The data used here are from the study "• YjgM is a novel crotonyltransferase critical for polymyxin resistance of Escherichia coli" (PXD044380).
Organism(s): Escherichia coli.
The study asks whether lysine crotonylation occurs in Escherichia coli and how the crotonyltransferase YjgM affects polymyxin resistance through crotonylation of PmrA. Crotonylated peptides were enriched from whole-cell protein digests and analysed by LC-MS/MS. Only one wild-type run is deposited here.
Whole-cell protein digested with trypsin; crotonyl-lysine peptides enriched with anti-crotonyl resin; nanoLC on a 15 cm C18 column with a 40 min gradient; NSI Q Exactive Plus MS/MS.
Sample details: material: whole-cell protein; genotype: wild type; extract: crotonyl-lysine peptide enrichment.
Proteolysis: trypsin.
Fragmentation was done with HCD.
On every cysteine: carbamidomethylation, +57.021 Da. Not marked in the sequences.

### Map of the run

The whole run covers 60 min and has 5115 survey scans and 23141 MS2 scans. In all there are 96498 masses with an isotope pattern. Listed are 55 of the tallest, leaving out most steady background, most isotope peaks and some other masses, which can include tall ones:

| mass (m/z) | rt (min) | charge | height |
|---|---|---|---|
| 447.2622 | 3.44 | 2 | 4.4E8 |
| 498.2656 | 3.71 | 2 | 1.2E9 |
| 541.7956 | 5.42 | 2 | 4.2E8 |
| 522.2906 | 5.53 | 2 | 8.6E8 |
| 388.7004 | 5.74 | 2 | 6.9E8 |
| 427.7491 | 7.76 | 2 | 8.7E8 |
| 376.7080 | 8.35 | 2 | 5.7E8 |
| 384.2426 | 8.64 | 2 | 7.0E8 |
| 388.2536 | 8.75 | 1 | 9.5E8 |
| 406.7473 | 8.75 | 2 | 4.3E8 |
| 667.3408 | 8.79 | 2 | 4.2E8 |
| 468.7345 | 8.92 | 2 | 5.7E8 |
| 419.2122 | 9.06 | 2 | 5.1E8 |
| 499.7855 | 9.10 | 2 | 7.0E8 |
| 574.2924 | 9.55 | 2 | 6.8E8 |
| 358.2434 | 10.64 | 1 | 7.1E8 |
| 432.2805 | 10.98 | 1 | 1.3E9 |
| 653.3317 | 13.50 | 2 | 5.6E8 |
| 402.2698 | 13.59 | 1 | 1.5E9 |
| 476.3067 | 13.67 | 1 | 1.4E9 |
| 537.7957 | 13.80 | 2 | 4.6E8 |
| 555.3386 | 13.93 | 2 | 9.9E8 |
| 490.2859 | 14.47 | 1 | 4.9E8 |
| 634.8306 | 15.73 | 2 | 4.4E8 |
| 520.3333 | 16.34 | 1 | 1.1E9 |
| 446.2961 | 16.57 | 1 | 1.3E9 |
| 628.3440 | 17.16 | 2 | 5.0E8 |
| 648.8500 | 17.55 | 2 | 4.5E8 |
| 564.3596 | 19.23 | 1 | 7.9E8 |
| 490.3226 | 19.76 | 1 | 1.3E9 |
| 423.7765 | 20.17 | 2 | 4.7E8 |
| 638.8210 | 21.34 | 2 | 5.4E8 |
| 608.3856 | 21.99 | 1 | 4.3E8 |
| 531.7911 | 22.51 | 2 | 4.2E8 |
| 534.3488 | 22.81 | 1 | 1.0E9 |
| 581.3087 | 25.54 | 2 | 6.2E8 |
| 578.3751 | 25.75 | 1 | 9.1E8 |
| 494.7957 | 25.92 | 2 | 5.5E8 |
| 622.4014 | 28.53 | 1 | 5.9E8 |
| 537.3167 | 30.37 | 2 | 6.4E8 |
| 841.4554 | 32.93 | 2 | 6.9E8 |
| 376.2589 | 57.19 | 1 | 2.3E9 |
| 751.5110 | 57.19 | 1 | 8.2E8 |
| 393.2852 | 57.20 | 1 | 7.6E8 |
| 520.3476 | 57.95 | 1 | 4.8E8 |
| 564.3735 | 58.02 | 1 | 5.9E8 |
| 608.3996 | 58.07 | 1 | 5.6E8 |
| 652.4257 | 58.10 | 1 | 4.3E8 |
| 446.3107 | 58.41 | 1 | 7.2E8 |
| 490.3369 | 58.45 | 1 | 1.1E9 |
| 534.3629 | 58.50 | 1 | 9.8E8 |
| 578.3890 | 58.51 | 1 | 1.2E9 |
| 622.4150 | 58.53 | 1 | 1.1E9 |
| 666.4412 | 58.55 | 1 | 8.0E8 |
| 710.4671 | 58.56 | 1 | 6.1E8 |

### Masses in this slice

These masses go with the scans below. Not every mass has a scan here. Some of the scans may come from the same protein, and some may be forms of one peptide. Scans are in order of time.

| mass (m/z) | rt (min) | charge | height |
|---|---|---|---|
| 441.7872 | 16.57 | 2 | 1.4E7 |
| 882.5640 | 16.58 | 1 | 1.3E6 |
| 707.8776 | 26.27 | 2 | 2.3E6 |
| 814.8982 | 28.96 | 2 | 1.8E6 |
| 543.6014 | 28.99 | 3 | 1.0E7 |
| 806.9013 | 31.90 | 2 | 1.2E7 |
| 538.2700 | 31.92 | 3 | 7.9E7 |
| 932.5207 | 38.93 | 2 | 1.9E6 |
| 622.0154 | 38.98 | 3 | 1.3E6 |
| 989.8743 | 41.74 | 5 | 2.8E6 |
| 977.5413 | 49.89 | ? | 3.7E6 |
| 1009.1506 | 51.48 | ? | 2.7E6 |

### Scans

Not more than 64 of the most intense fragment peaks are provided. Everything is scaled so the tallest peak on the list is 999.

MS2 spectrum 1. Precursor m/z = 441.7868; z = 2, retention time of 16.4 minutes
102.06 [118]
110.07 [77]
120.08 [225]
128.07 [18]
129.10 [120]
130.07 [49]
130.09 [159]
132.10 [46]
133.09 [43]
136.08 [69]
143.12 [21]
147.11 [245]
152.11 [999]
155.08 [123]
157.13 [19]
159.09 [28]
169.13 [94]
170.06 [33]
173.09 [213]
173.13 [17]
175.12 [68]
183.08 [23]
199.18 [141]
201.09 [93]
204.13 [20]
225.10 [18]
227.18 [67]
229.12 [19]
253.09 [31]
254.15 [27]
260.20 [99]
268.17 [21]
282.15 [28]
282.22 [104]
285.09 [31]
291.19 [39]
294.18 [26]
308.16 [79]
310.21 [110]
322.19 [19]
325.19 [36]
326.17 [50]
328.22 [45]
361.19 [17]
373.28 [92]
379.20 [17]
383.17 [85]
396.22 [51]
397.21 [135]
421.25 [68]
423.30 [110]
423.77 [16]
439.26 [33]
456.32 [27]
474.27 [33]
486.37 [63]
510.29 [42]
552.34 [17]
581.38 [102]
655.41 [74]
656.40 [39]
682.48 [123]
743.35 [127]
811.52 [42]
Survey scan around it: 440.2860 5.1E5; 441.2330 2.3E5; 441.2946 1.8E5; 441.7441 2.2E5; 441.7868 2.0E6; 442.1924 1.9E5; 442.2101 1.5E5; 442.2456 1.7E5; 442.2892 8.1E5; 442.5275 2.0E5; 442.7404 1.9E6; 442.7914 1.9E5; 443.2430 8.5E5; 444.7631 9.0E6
Match: AEK[Crotonyl]ILIK
Match confidence: 99%
Protein: Thioredoxin reductase (trxB, P0A9P5)
Peak identities: immonium E at 102.06; y1-H2O at 129.10; y1-NH3 at 130.09; y1 at 147.11; a2 at 173.09; b2-H2O at 183.08; b2 at 201.09; y2 at 260.20; y3 at 373.28; b3-H2O at 379.20; b3 at 397.21; internal EK[Crotonyl]I-H2O at 421.25; internal K[Crotonyl]IL at 423.30; internal EK[Crotonyl]I at 439.26; y4 at 486.37; b4 at 510.29; internal EK[Crotonyl]IL at 552.34; y5 at 682.48; y6 at 811.52

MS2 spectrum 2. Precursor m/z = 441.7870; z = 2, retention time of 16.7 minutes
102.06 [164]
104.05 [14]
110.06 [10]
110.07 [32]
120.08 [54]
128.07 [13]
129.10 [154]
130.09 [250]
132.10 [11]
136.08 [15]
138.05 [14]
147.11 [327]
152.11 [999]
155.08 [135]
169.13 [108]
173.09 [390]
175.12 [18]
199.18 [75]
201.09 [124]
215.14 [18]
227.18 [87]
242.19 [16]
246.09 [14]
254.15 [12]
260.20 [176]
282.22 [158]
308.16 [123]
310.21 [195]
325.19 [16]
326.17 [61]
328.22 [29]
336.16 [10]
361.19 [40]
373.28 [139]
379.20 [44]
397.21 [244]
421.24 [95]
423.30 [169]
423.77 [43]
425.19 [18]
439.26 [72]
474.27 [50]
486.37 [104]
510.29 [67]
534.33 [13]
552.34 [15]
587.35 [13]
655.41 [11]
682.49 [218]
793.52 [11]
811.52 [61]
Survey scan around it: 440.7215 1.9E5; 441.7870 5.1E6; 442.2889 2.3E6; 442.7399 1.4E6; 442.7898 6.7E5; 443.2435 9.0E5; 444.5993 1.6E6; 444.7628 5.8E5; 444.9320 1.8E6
Same precursor as scan 1 and at about the same time. Shared peaks include scan 1's b3, b4, y1, y2, y3, y4, y5 and y6.
Match: AEK[Crotonyl]ILIK
Match confidence: 99%
Protein: Thioredoxin reductase (trxB, P0A9P5)
Peak identities: immonium E at 102.06; y1-H2O at 129.10; y1-NH3 at 130.09; y1 at 147.11; a2 at 173.09; internal IL-CO at 199.18; b2 at 201.09; internal IL at 227.18; y2-H2O at 242.19; y2 at 260.20; internal K[Crotonyl]I-CO at 282.22; internal EK[Crotonyl]-H2O at 308.16; internal K[Crotonyl]I at 310.21; internal EK[Crotonyl] at 326.17; y3 at 373.28; b3-H2O at 379.20; b3 at 397.21; internal EK[Crotonyl]I-H2O at 421.24; internal K[Crotonyl]IL at 423.30; internal EK[Crotonyl]I at 439.26; y4 at 486.37; b4 at 510.29; internal EK[Crotonyl]IL at 552.34; y5 at 682.49; y6-H2O at 793.52; y6 at 811.52

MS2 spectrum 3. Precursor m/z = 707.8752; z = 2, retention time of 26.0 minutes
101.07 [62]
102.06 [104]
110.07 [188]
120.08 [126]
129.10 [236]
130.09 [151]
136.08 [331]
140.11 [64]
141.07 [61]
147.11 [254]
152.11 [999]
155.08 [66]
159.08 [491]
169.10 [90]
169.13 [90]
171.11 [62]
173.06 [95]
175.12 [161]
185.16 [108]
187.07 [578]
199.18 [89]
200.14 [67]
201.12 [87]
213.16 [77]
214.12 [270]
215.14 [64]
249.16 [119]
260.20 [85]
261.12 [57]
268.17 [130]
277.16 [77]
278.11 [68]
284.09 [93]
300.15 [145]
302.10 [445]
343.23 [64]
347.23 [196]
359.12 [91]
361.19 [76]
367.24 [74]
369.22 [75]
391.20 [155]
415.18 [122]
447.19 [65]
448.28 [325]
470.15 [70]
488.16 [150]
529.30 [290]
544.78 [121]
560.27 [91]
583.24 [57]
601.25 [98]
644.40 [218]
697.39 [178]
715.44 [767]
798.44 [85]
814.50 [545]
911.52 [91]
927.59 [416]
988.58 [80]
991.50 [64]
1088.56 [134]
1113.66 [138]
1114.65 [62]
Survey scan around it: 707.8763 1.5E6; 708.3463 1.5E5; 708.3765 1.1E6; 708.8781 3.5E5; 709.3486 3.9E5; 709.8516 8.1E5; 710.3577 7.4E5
Match: not identified

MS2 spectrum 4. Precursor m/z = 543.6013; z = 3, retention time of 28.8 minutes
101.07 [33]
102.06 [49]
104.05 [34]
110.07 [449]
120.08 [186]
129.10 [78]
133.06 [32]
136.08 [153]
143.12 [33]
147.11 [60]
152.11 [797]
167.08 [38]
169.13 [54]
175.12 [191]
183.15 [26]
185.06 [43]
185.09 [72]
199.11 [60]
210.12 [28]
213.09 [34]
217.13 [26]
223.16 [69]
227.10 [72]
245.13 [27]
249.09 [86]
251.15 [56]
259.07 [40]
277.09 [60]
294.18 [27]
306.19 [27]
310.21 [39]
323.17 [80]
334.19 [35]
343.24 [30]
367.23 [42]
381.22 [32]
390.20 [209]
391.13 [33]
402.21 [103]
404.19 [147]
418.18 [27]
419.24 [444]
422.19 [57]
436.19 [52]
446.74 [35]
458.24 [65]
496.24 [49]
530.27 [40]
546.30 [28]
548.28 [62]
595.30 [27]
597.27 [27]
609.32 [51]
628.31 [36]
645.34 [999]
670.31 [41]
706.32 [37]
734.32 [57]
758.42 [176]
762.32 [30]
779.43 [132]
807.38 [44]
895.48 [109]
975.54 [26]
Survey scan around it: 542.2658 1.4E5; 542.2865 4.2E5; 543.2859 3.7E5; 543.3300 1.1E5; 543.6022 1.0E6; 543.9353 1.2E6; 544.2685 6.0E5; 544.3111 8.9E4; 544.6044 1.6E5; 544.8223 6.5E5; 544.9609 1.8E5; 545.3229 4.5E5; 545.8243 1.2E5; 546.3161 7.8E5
Match: M[Oxidation]ENFK[Crotonyl]HLPEPFR
Match confidence: 99%
Protein: Tryptophanase (tnaA, P0A853)
Peak identities: immonium E at 102.06; immonium M at 104.05; immonium H at 110.07; immonium F at 120.08; y1 at 175.12; internal PE-CO at 199.11; y3++ at 210.12; b2-CH4SO at 213.09; internal PF-CO at 217.13; internal HL-CO at 223.16; internal PE at 227.10; internal PF at 245.13; a2 at 249.09; internal HL at 251.15; b2-H2O at 259.07; b2 at 277.09; internal K[Crotonyl]H-CO at 306.19; y5++ at 323.17; internal K[Crotonyl]H at 334.19; b3 at 391.13; y3-NH3 at 402.21; y3 at 419.24; b6++ at 436.19; internal NFK[Crotonyl] at 458.24; y4-H2O at 530.27; y8++ at 546.30; y4 at 548.28; internal NFK[Crotonyl]H at 595.30; b9-NH3++ at 597.27; y5-NH3 at 628.31; y5 at 645.34; a5 at 706.32; b5 at 734.32; y6 at 758.42; b6-CH4SO at 807.38; y7 at 895.48

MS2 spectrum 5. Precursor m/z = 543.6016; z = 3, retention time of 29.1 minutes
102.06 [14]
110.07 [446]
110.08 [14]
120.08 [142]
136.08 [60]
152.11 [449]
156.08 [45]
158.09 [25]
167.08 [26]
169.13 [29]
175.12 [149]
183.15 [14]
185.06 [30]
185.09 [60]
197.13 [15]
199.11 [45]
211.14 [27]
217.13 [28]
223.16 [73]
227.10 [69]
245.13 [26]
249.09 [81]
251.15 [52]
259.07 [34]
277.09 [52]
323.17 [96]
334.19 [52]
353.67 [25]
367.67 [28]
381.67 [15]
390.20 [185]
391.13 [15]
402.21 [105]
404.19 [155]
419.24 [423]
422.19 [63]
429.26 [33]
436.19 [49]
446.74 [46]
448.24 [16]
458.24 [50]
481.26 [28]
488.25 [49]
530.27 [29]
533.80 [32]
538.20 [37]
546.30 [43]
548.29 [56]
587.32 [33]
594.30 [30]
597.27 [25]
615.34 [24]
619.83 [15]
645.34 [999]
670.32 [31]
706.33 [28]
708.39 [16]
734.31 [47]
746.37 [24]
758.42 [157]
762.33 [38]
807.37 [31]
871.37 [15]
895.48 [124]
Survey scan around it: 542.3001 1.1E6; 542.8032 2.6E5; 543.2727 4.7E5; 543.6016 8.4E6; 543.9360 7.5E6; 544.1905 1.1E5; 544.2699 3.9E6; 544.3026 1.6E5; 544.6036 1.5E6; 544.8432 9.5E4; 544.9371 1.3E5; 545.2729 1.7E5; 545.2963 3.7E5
Same precursor as scan 4 and at about the same time. Shared peaks include that scan's y1, y3, y4, y5, y5++, y6, y7 and y8++.
Match: M[Oxidation]ENFK[Crotonyl]HLPEPFR
Match confidence: 99%
Protein: Tryptophanase (tnaA, P0A853)
Peak identities: immonium E at 102.06; immonium H at 110.07; immonium F at 120.08; y1-NH3 at 158.09; y1 at 175.12; internal LP-CO at 183.15; internal PE-CO at 199.11; internal LP at 211.14; internal PF-CO at 217.13; internal HL-CO at 223.16; internal PE at 227.10; internal PF at 245.13; a2 at 249.09; internal HL at 251.15; b2-H2O at 259.07; b2 at 277.09; y5++ at 323.17; internal K[Crotonyl]H at 334.19; b5++ at 367.67; b3 at 391.13; y3-NH3 at 402.21; y3 at 419.24; b6++ at 436.19; y7++ at 448.24; internal NFK[Crotonyl] at 458.24; internal FK[Crotonyl]H at 481.26; y4-H2O at 530.27; b4 at 538.20; y8++ at 546.30; y4 at 548.29; b9-NH3++ at 597.27; y9++ at 619.83; y5 at 645.34; b5-CH4SO at 670.32; b5 at 734.31; y6 at 758.42; b6-CH4SO at 807.37; b6 at 871.37; y7 at 895.48

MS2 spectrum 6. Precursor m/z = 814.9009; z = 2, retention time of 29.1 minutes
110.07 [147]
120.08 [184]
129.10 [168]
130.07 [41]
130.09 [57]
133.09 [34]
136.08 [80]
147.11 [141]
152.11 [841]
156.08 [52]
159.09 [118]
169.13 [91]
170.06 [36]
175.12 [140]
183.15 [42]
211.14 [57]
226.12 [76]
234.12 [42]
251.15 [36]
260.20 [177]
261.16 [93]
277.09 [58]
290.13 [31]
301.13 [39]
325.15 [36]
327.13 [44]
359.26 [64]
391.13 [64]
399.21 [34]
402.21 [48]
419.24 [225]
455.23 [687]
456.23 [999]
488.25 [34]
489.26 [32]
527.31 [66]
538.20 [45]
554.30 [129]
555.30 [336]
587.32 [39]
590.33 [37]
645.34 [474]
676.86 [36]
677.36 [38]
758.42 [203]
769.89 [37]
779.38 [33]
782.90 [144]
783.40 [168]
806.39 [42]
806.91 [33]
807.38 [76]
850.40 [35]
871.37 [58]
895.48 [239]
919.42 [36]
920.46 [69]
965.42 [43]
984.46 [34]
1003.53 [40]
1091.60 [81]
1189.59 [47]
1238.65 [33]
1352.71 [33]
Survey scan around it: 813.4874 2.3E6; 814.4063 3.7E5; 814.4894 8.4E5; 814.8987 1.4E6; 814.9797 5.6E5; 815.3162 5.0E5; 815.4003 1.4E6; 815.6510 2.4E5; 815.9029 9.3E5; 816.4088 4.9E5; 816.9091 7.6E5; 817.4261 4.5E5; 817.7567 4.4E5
The same neutral mass as scan 5, at another charge and at about the same time. The peaks in common include scan 5's b3, b4, b6, y1, y3, y5, y6 and y7.
Match: M[Oxidation]ENFK[Crotonyl]HLPEPFR
Match confidence: 99%
Protein: Tryptophanase (tnaA, P0A853)
Peak identities: immonium H at 110.07; immonium F at 120.08; y1 at 175.12; b2 at 277.09; b3-CH4SO at 327.13; b3 at 391.13; y3-NH3 at 402.21; y3 at 419.24; b4 at 538.20; y5 at 645.34; y10++ at 676.86; y10++ iso1 at 677.36; y6 at 758.42; precursor-CH4SO++ at 782.90; precursor-CH4SO++ iso1 at 783.40; precursor-NH3++ at 806.39; b6-CH4SO at 807.38; b6 at 871.37; y7 at 895.48; b7-CH4SO at 920.46; b7 at 984.46; y8 at 1091.60; y10 at 1352.71

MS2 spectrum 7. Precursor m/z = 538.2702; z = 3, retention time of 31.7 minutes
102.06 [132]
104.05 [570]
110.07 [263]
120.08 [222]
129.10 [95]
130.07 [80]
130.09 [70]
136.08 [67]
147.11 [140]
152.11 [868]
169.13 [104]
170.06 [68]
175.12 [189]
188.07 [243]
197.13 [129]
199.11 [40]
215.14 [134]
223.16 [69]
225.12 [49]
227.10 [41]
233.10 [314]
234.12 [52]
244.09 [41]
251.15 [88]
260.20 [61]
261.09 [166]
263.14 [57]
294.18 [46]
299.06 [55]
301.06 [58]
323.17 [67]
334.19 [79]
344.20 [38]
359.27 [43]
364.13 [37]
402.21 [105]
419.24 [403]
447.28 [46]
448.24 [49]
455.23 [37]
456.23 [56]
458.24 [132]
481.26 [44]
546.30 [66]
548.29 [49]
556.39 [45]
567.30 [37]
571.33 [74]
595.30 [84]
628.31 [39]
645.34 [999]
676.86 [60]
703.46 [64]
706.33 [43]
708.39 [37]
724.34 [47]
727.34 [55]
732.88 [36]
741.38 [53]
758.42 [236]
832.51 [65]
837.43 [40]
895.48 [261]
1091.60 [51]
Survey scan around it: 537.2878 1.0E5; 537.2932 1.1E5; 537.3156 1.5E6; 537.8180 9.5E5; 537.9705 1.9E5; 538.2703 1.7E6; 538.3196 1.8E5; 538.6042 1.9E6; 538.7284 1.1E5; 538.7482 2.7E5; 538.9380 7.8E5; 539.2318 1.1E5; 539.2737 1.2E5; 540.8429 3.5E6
Against scan 4, the neutral mass is about 15.99 Da lighter. The peaks in common include scan 4's y1, y3, y4, y5, y5++, y6, y7 and y8++. Shifted by that mass: that scan's b2 to 261.09.
Match: MENFK[Crotonyl]HLPEPFR
Match confidence: 99%
Protein: Tryptophanase (tnaA, P0A853)
Peak identities: immonium E at 102.06; immonium M at 104.05; immonium H at 110.07; immonium F at 120.08; y1 at 175.12; internal PE-CO at 199.11; internal HL-CO at 223.16; internal PE at 227.10; a2 at 233.10; internal EN at 244.09; internal HL at 251.15; b2 at 261.09; y5++ at 323.17; internal K[Crotonyl]H at 334.19; internal FK[Crotonyl] at 344.20; y3-NH3 at 402.21; y3 at 419.24; y7++ at 448.24; internal NFK[Crotonyl] at 458.24; internal FK[Crotonyl]H at 481.26; y8++ at 546.30; y4 at 548.29; internal NFK[Crotonyl]H at 595.30; y5-NH3 at 628.31; y5 at 645.34; y10++ at 676.86; y11++ at 741.38; y6 at 758.42; y7 at 895.48; y8 at 1091.60

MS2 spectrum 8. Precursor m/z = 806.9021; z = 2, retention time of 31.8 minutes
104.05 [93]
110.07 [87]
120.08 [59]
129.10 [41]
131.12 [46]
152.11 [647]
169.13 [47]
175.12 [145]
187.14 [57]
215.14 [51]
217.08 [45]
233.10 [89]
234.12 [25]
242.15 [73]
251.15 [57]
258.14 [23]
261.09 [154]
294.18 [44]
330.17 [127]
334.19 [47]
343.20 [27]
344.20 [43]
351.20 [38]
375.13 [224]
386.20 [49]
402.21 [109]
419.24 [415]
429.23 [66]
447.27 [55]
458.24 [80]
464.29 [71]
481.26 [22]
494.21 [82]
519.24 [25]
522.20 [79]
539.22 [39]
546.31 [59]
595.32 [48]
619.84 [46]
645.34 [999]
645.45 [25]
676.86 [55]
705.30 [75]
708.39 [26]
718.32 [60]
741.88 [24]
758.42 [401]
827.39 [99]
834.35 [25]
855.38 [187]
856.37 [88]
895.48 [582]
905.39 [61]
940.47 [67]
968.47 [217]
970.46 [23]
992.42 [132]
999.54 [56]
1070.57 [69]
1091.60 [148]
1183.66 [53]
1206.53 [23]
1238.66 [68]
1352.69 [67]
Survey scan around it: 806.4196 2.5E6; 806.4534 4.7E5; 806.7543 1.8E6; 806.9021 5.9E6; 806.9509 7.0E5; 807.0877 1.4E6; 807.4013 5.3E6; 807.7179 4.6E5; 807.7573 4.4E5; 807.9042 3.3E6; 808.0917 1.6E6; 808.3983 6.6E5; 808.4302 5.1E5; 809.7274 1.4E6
The same neutral mass as scan 7, in a different charge state and at about the same time. The peaks in common include scan 7's y1, y3, y5, y6, y7, y8, y8++ and y10++.
Match: MENFK[Crotonyl]HLPEPFR
Match confidence: 99%
Protein: Tryptophanase (tnaA, P0A853)
Peak identities: immonium M at 104.05; immonium H at 110.07; immonium F at 120.08; y1 at 175.12; a2 at 233.10; internal HL at 251.15; b2 at 261.09; internal K[Crotonyl]H at 334.19; internal FK[Crotonyl] at 344.20; b3 at 375.13; y3-NH3 at 402.21; y3 at 419.24; internal K[Crotonyl]HL at 447.27; internal NFK[Crotonyl] at 458.24; internal FK[Crotonyl]H at 481.26; a4 at 494.21; b4 at 522.20; y8++ at 546.31; y9++ at 619.84; y5 at 645.34; y10++ at 676.86; b5 at 718.32; y6 at 758.42; a6 at 827.39; b6 at 855.38; y7 at 895.48; a7 at 940.47; b7 at 968.47; y8 at 1091.60; y9 at 1238.66
Looks chimeric with: LQTLGLTQGTVVTISAEGEDEQK, charge 3, m/z 806.42; its peaks: b2 at 242.15; b3 at 343.20; y4 at 519.24; y6 at 705.30; y7 at 834.35; y9 at 992.42

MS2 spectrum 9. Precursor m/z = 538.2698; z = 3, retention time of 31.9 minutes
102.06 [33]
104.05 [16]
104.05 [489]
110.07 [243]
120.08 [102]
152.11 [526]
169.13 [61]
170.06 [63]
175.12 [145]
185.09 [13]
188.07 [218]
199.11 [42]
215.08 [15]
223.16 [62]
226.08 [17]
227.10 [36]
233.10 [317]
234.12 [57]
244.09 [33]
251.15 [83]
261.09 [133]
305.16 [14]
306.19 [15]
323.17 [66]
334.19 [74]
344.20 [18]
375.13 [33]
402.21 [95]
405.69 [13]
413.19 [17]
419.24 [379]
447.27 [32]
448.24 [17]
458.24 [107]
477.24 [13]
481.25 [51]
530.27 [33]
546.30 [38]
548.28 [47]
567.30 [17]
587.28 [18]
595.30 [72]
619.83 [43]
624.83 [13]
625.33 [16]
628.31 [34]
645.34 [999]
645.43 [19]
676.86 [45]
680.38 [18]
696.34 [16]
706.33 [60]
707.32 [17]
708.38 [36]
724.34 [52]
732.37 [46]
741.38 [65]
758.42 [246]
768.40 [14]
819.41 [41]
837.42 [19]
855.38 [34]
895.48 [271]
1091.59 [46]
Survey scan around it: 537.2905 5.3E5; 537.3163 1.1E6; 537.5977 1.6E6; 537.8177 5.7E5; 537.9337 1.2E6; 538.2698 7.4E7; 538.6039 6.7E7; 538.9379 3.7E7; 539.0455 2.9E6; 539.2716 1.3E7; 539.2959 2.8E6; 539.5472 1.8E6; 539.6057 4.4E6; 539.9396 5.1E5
The same precursor as scan 7 and at about the same time. The peaks in common include that scan's y5++, y6, y7, y7++, y8, y8++, y10++ and y11++.
Match: MENFK[Crotonyl]HLPEPFR
Match confidence: 99%
Protein: Tryptophanase (tnaA, P0A853)
Peak identities: immonium E at 102.06; immonium M at 104.05; immonium H at 110.07; immonium F at 120.08; y1 at 175.12; internal PE-CO at 199.11; internal HL-CO at 223.16; internal EN-H2O at 226.08; internal PE at 227.10; a2 at 233.10; internal EN at 244.09; internal HL at 251.15; b2 at 261.09; y2-NH3 at 305.16; internal K[Crotonyl]H-CO at 306.19; y5++ at 323.17; internal K[Crotonyl]H at 334.19; internal FK[Crotonyl] at 344.20; b3 at 375.13; y3-NH3 at 402.21; y3 at 419.24; internal K[Crotonyl]HL at 447.27; y7++ at 448.24; internal NFK[Crotonyl] at 458.24; internal HLPE at 477.24; internal FK[Crotonyl]H at 481.25; y4-H2O at 530.27; y8++ at 546.30; y4 at 548.28; internal ENFK[Crotonyl] at 587.28; internal NFK[Crotonyl]H at 595.30; y9++ at 619.83; y5-NH3 at 628.31; y5 at 645.34; y10++ at 676.86; y11-H2O++ at 732.37; y11++ at 741.38; y6 at 758.42; b6 at 855.38; y7 at 895.48; y8 at 1091.59

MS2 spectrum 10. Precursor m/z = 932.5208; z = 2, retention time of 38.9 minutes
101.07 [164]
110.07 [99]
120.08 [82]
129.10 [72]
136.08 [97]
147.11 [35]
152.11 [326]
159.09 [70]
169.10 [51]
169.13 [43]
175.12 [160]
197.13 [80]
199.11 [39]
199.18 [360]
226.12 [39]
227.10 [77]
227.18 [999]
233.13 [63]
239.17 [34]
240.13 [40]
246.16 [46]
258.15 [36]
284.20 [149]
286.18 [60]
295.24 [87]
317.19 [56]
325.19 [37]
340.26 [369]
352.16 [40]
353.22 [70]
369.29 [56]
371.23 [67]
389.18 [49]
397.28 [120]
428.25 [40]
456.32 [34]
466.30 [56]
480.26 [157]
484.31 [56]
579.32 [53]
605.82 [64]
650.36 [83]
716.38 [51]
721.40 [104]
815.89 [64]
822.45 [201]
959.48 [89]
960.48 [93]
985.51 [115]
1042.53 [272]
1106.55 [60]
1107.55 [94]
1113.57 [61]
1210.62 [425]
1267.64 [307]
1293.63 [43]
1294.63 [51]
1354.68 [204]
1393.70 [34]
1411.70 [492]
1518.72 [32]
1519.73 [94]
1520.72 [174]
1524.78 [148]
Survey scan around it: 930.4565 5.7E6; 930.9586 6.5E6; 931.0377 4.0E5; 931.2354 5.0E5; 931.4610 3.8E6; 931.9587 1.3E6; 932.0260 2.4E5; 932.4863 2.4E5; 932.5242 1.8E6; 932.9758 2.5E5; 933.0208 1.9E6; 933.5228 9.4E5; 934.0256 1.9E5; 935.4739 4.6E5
Match: LLILGSGPAGYTAAVYAAR
Match confidence: 99%
Protein: Thioredoxin reductase (trxB, P0A9P5)
Peak identities: immonium Y at 136.08; internal PA at 169.10; y1 at 175.12; a2 at 199.18; internal GPA at 226.12; b2 at 227.18; internal LGS-H2O at 240.13; y2 at 246.16; internal LGS at 258.15; internal ILG at 284.20; y3 at 317.19; b3 at 340.26; internal ILGS at 371.23; internal PAGY at 389.18; internal LILG at 397.28; y4 at 480.26; y5 at 579.32; y12++ at 605.82; y6 at 650.36; y7 at 721.40; y8 at 822.45; y9 at 985.51; y10 at 1042.53; y11 at 1113.57; y12 at 1210.62; y13 at 1267.64; y14 at 1354.68; y15 at 1411.70; y16 at 1524.78

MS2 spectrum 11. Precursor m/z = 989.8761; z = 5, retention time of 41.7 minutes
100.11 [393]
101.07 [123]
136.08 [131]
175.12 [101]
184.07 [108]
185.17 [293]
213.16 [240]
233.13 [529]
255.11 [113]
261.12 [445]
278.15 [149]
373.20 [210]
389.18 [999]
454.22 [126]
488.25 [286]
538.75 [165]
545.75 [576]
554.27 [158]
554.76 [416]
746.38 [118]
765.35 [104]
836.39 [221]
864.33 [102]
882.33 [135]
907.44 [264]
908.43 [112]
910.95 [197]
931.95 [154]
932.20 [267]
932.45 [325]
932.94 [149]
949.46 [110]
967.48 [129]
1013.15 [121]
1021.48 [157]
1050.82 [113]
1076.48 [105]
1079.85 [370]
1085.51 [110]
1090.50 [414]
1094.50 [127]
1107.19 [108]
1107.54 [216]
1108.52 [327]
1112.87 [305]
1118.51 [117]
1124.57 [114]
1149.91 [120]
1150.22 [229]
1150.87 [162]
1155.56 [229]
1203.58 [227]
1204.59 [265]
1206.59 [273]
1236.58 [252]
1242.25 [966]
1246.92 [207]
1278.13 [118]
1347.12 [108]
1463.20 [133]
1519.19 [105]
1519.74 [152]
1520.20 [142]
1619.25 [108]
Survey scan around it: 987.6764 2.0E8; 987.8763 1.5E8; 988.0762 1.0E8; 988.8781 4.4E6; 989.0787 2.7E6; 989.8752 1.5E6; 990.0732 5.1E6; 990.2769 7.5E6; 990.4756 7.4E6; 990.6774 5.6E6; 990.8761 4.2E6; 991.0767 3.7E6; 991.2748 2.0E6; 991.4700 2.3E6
Match: unknown

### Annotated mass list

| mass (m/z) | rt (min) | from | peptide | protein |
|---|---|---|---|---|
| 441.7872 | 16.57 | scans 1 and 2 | AEK[Crotonyl]ILIK | trxB |
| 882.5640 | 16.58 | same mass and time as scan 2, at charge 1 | AEK[Crotonyl]ILIK | trxB |
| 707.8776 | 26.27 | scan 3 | no label | - |
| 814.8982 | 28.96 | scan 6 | M[Oxidation]ENFK[Crotonyl]HLPEPFR | tnaA |
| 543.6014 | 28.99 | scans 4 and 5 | M[Oxidation]ENFK[Crotonyl]HLPEPFR | tnaA |
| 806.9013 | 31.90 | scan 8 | MENFK[Crotonyl]HLPEPFR | tnaA |
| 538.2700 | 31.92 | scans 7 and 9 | MENFK[Crotonyl]HLPEPFR | tnaA |
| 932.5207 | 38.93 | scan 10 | LLILGSGPAGYTAAVYAAR | trxB |
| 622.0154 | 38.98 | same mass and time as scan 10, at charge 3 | LLILGSGPAGYTAAVYAAR | trxB |
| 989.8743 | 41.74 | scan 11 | no label | - |
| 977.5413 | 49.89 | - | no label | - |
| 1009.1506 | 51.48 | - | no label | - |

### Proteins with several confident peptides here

- Scans 1, 2 and 10: 2 peptides of Thioredoxin reductase (trxB, P0A9P5). These scans cover residues 9-27 and 183-189 of its 321 residues.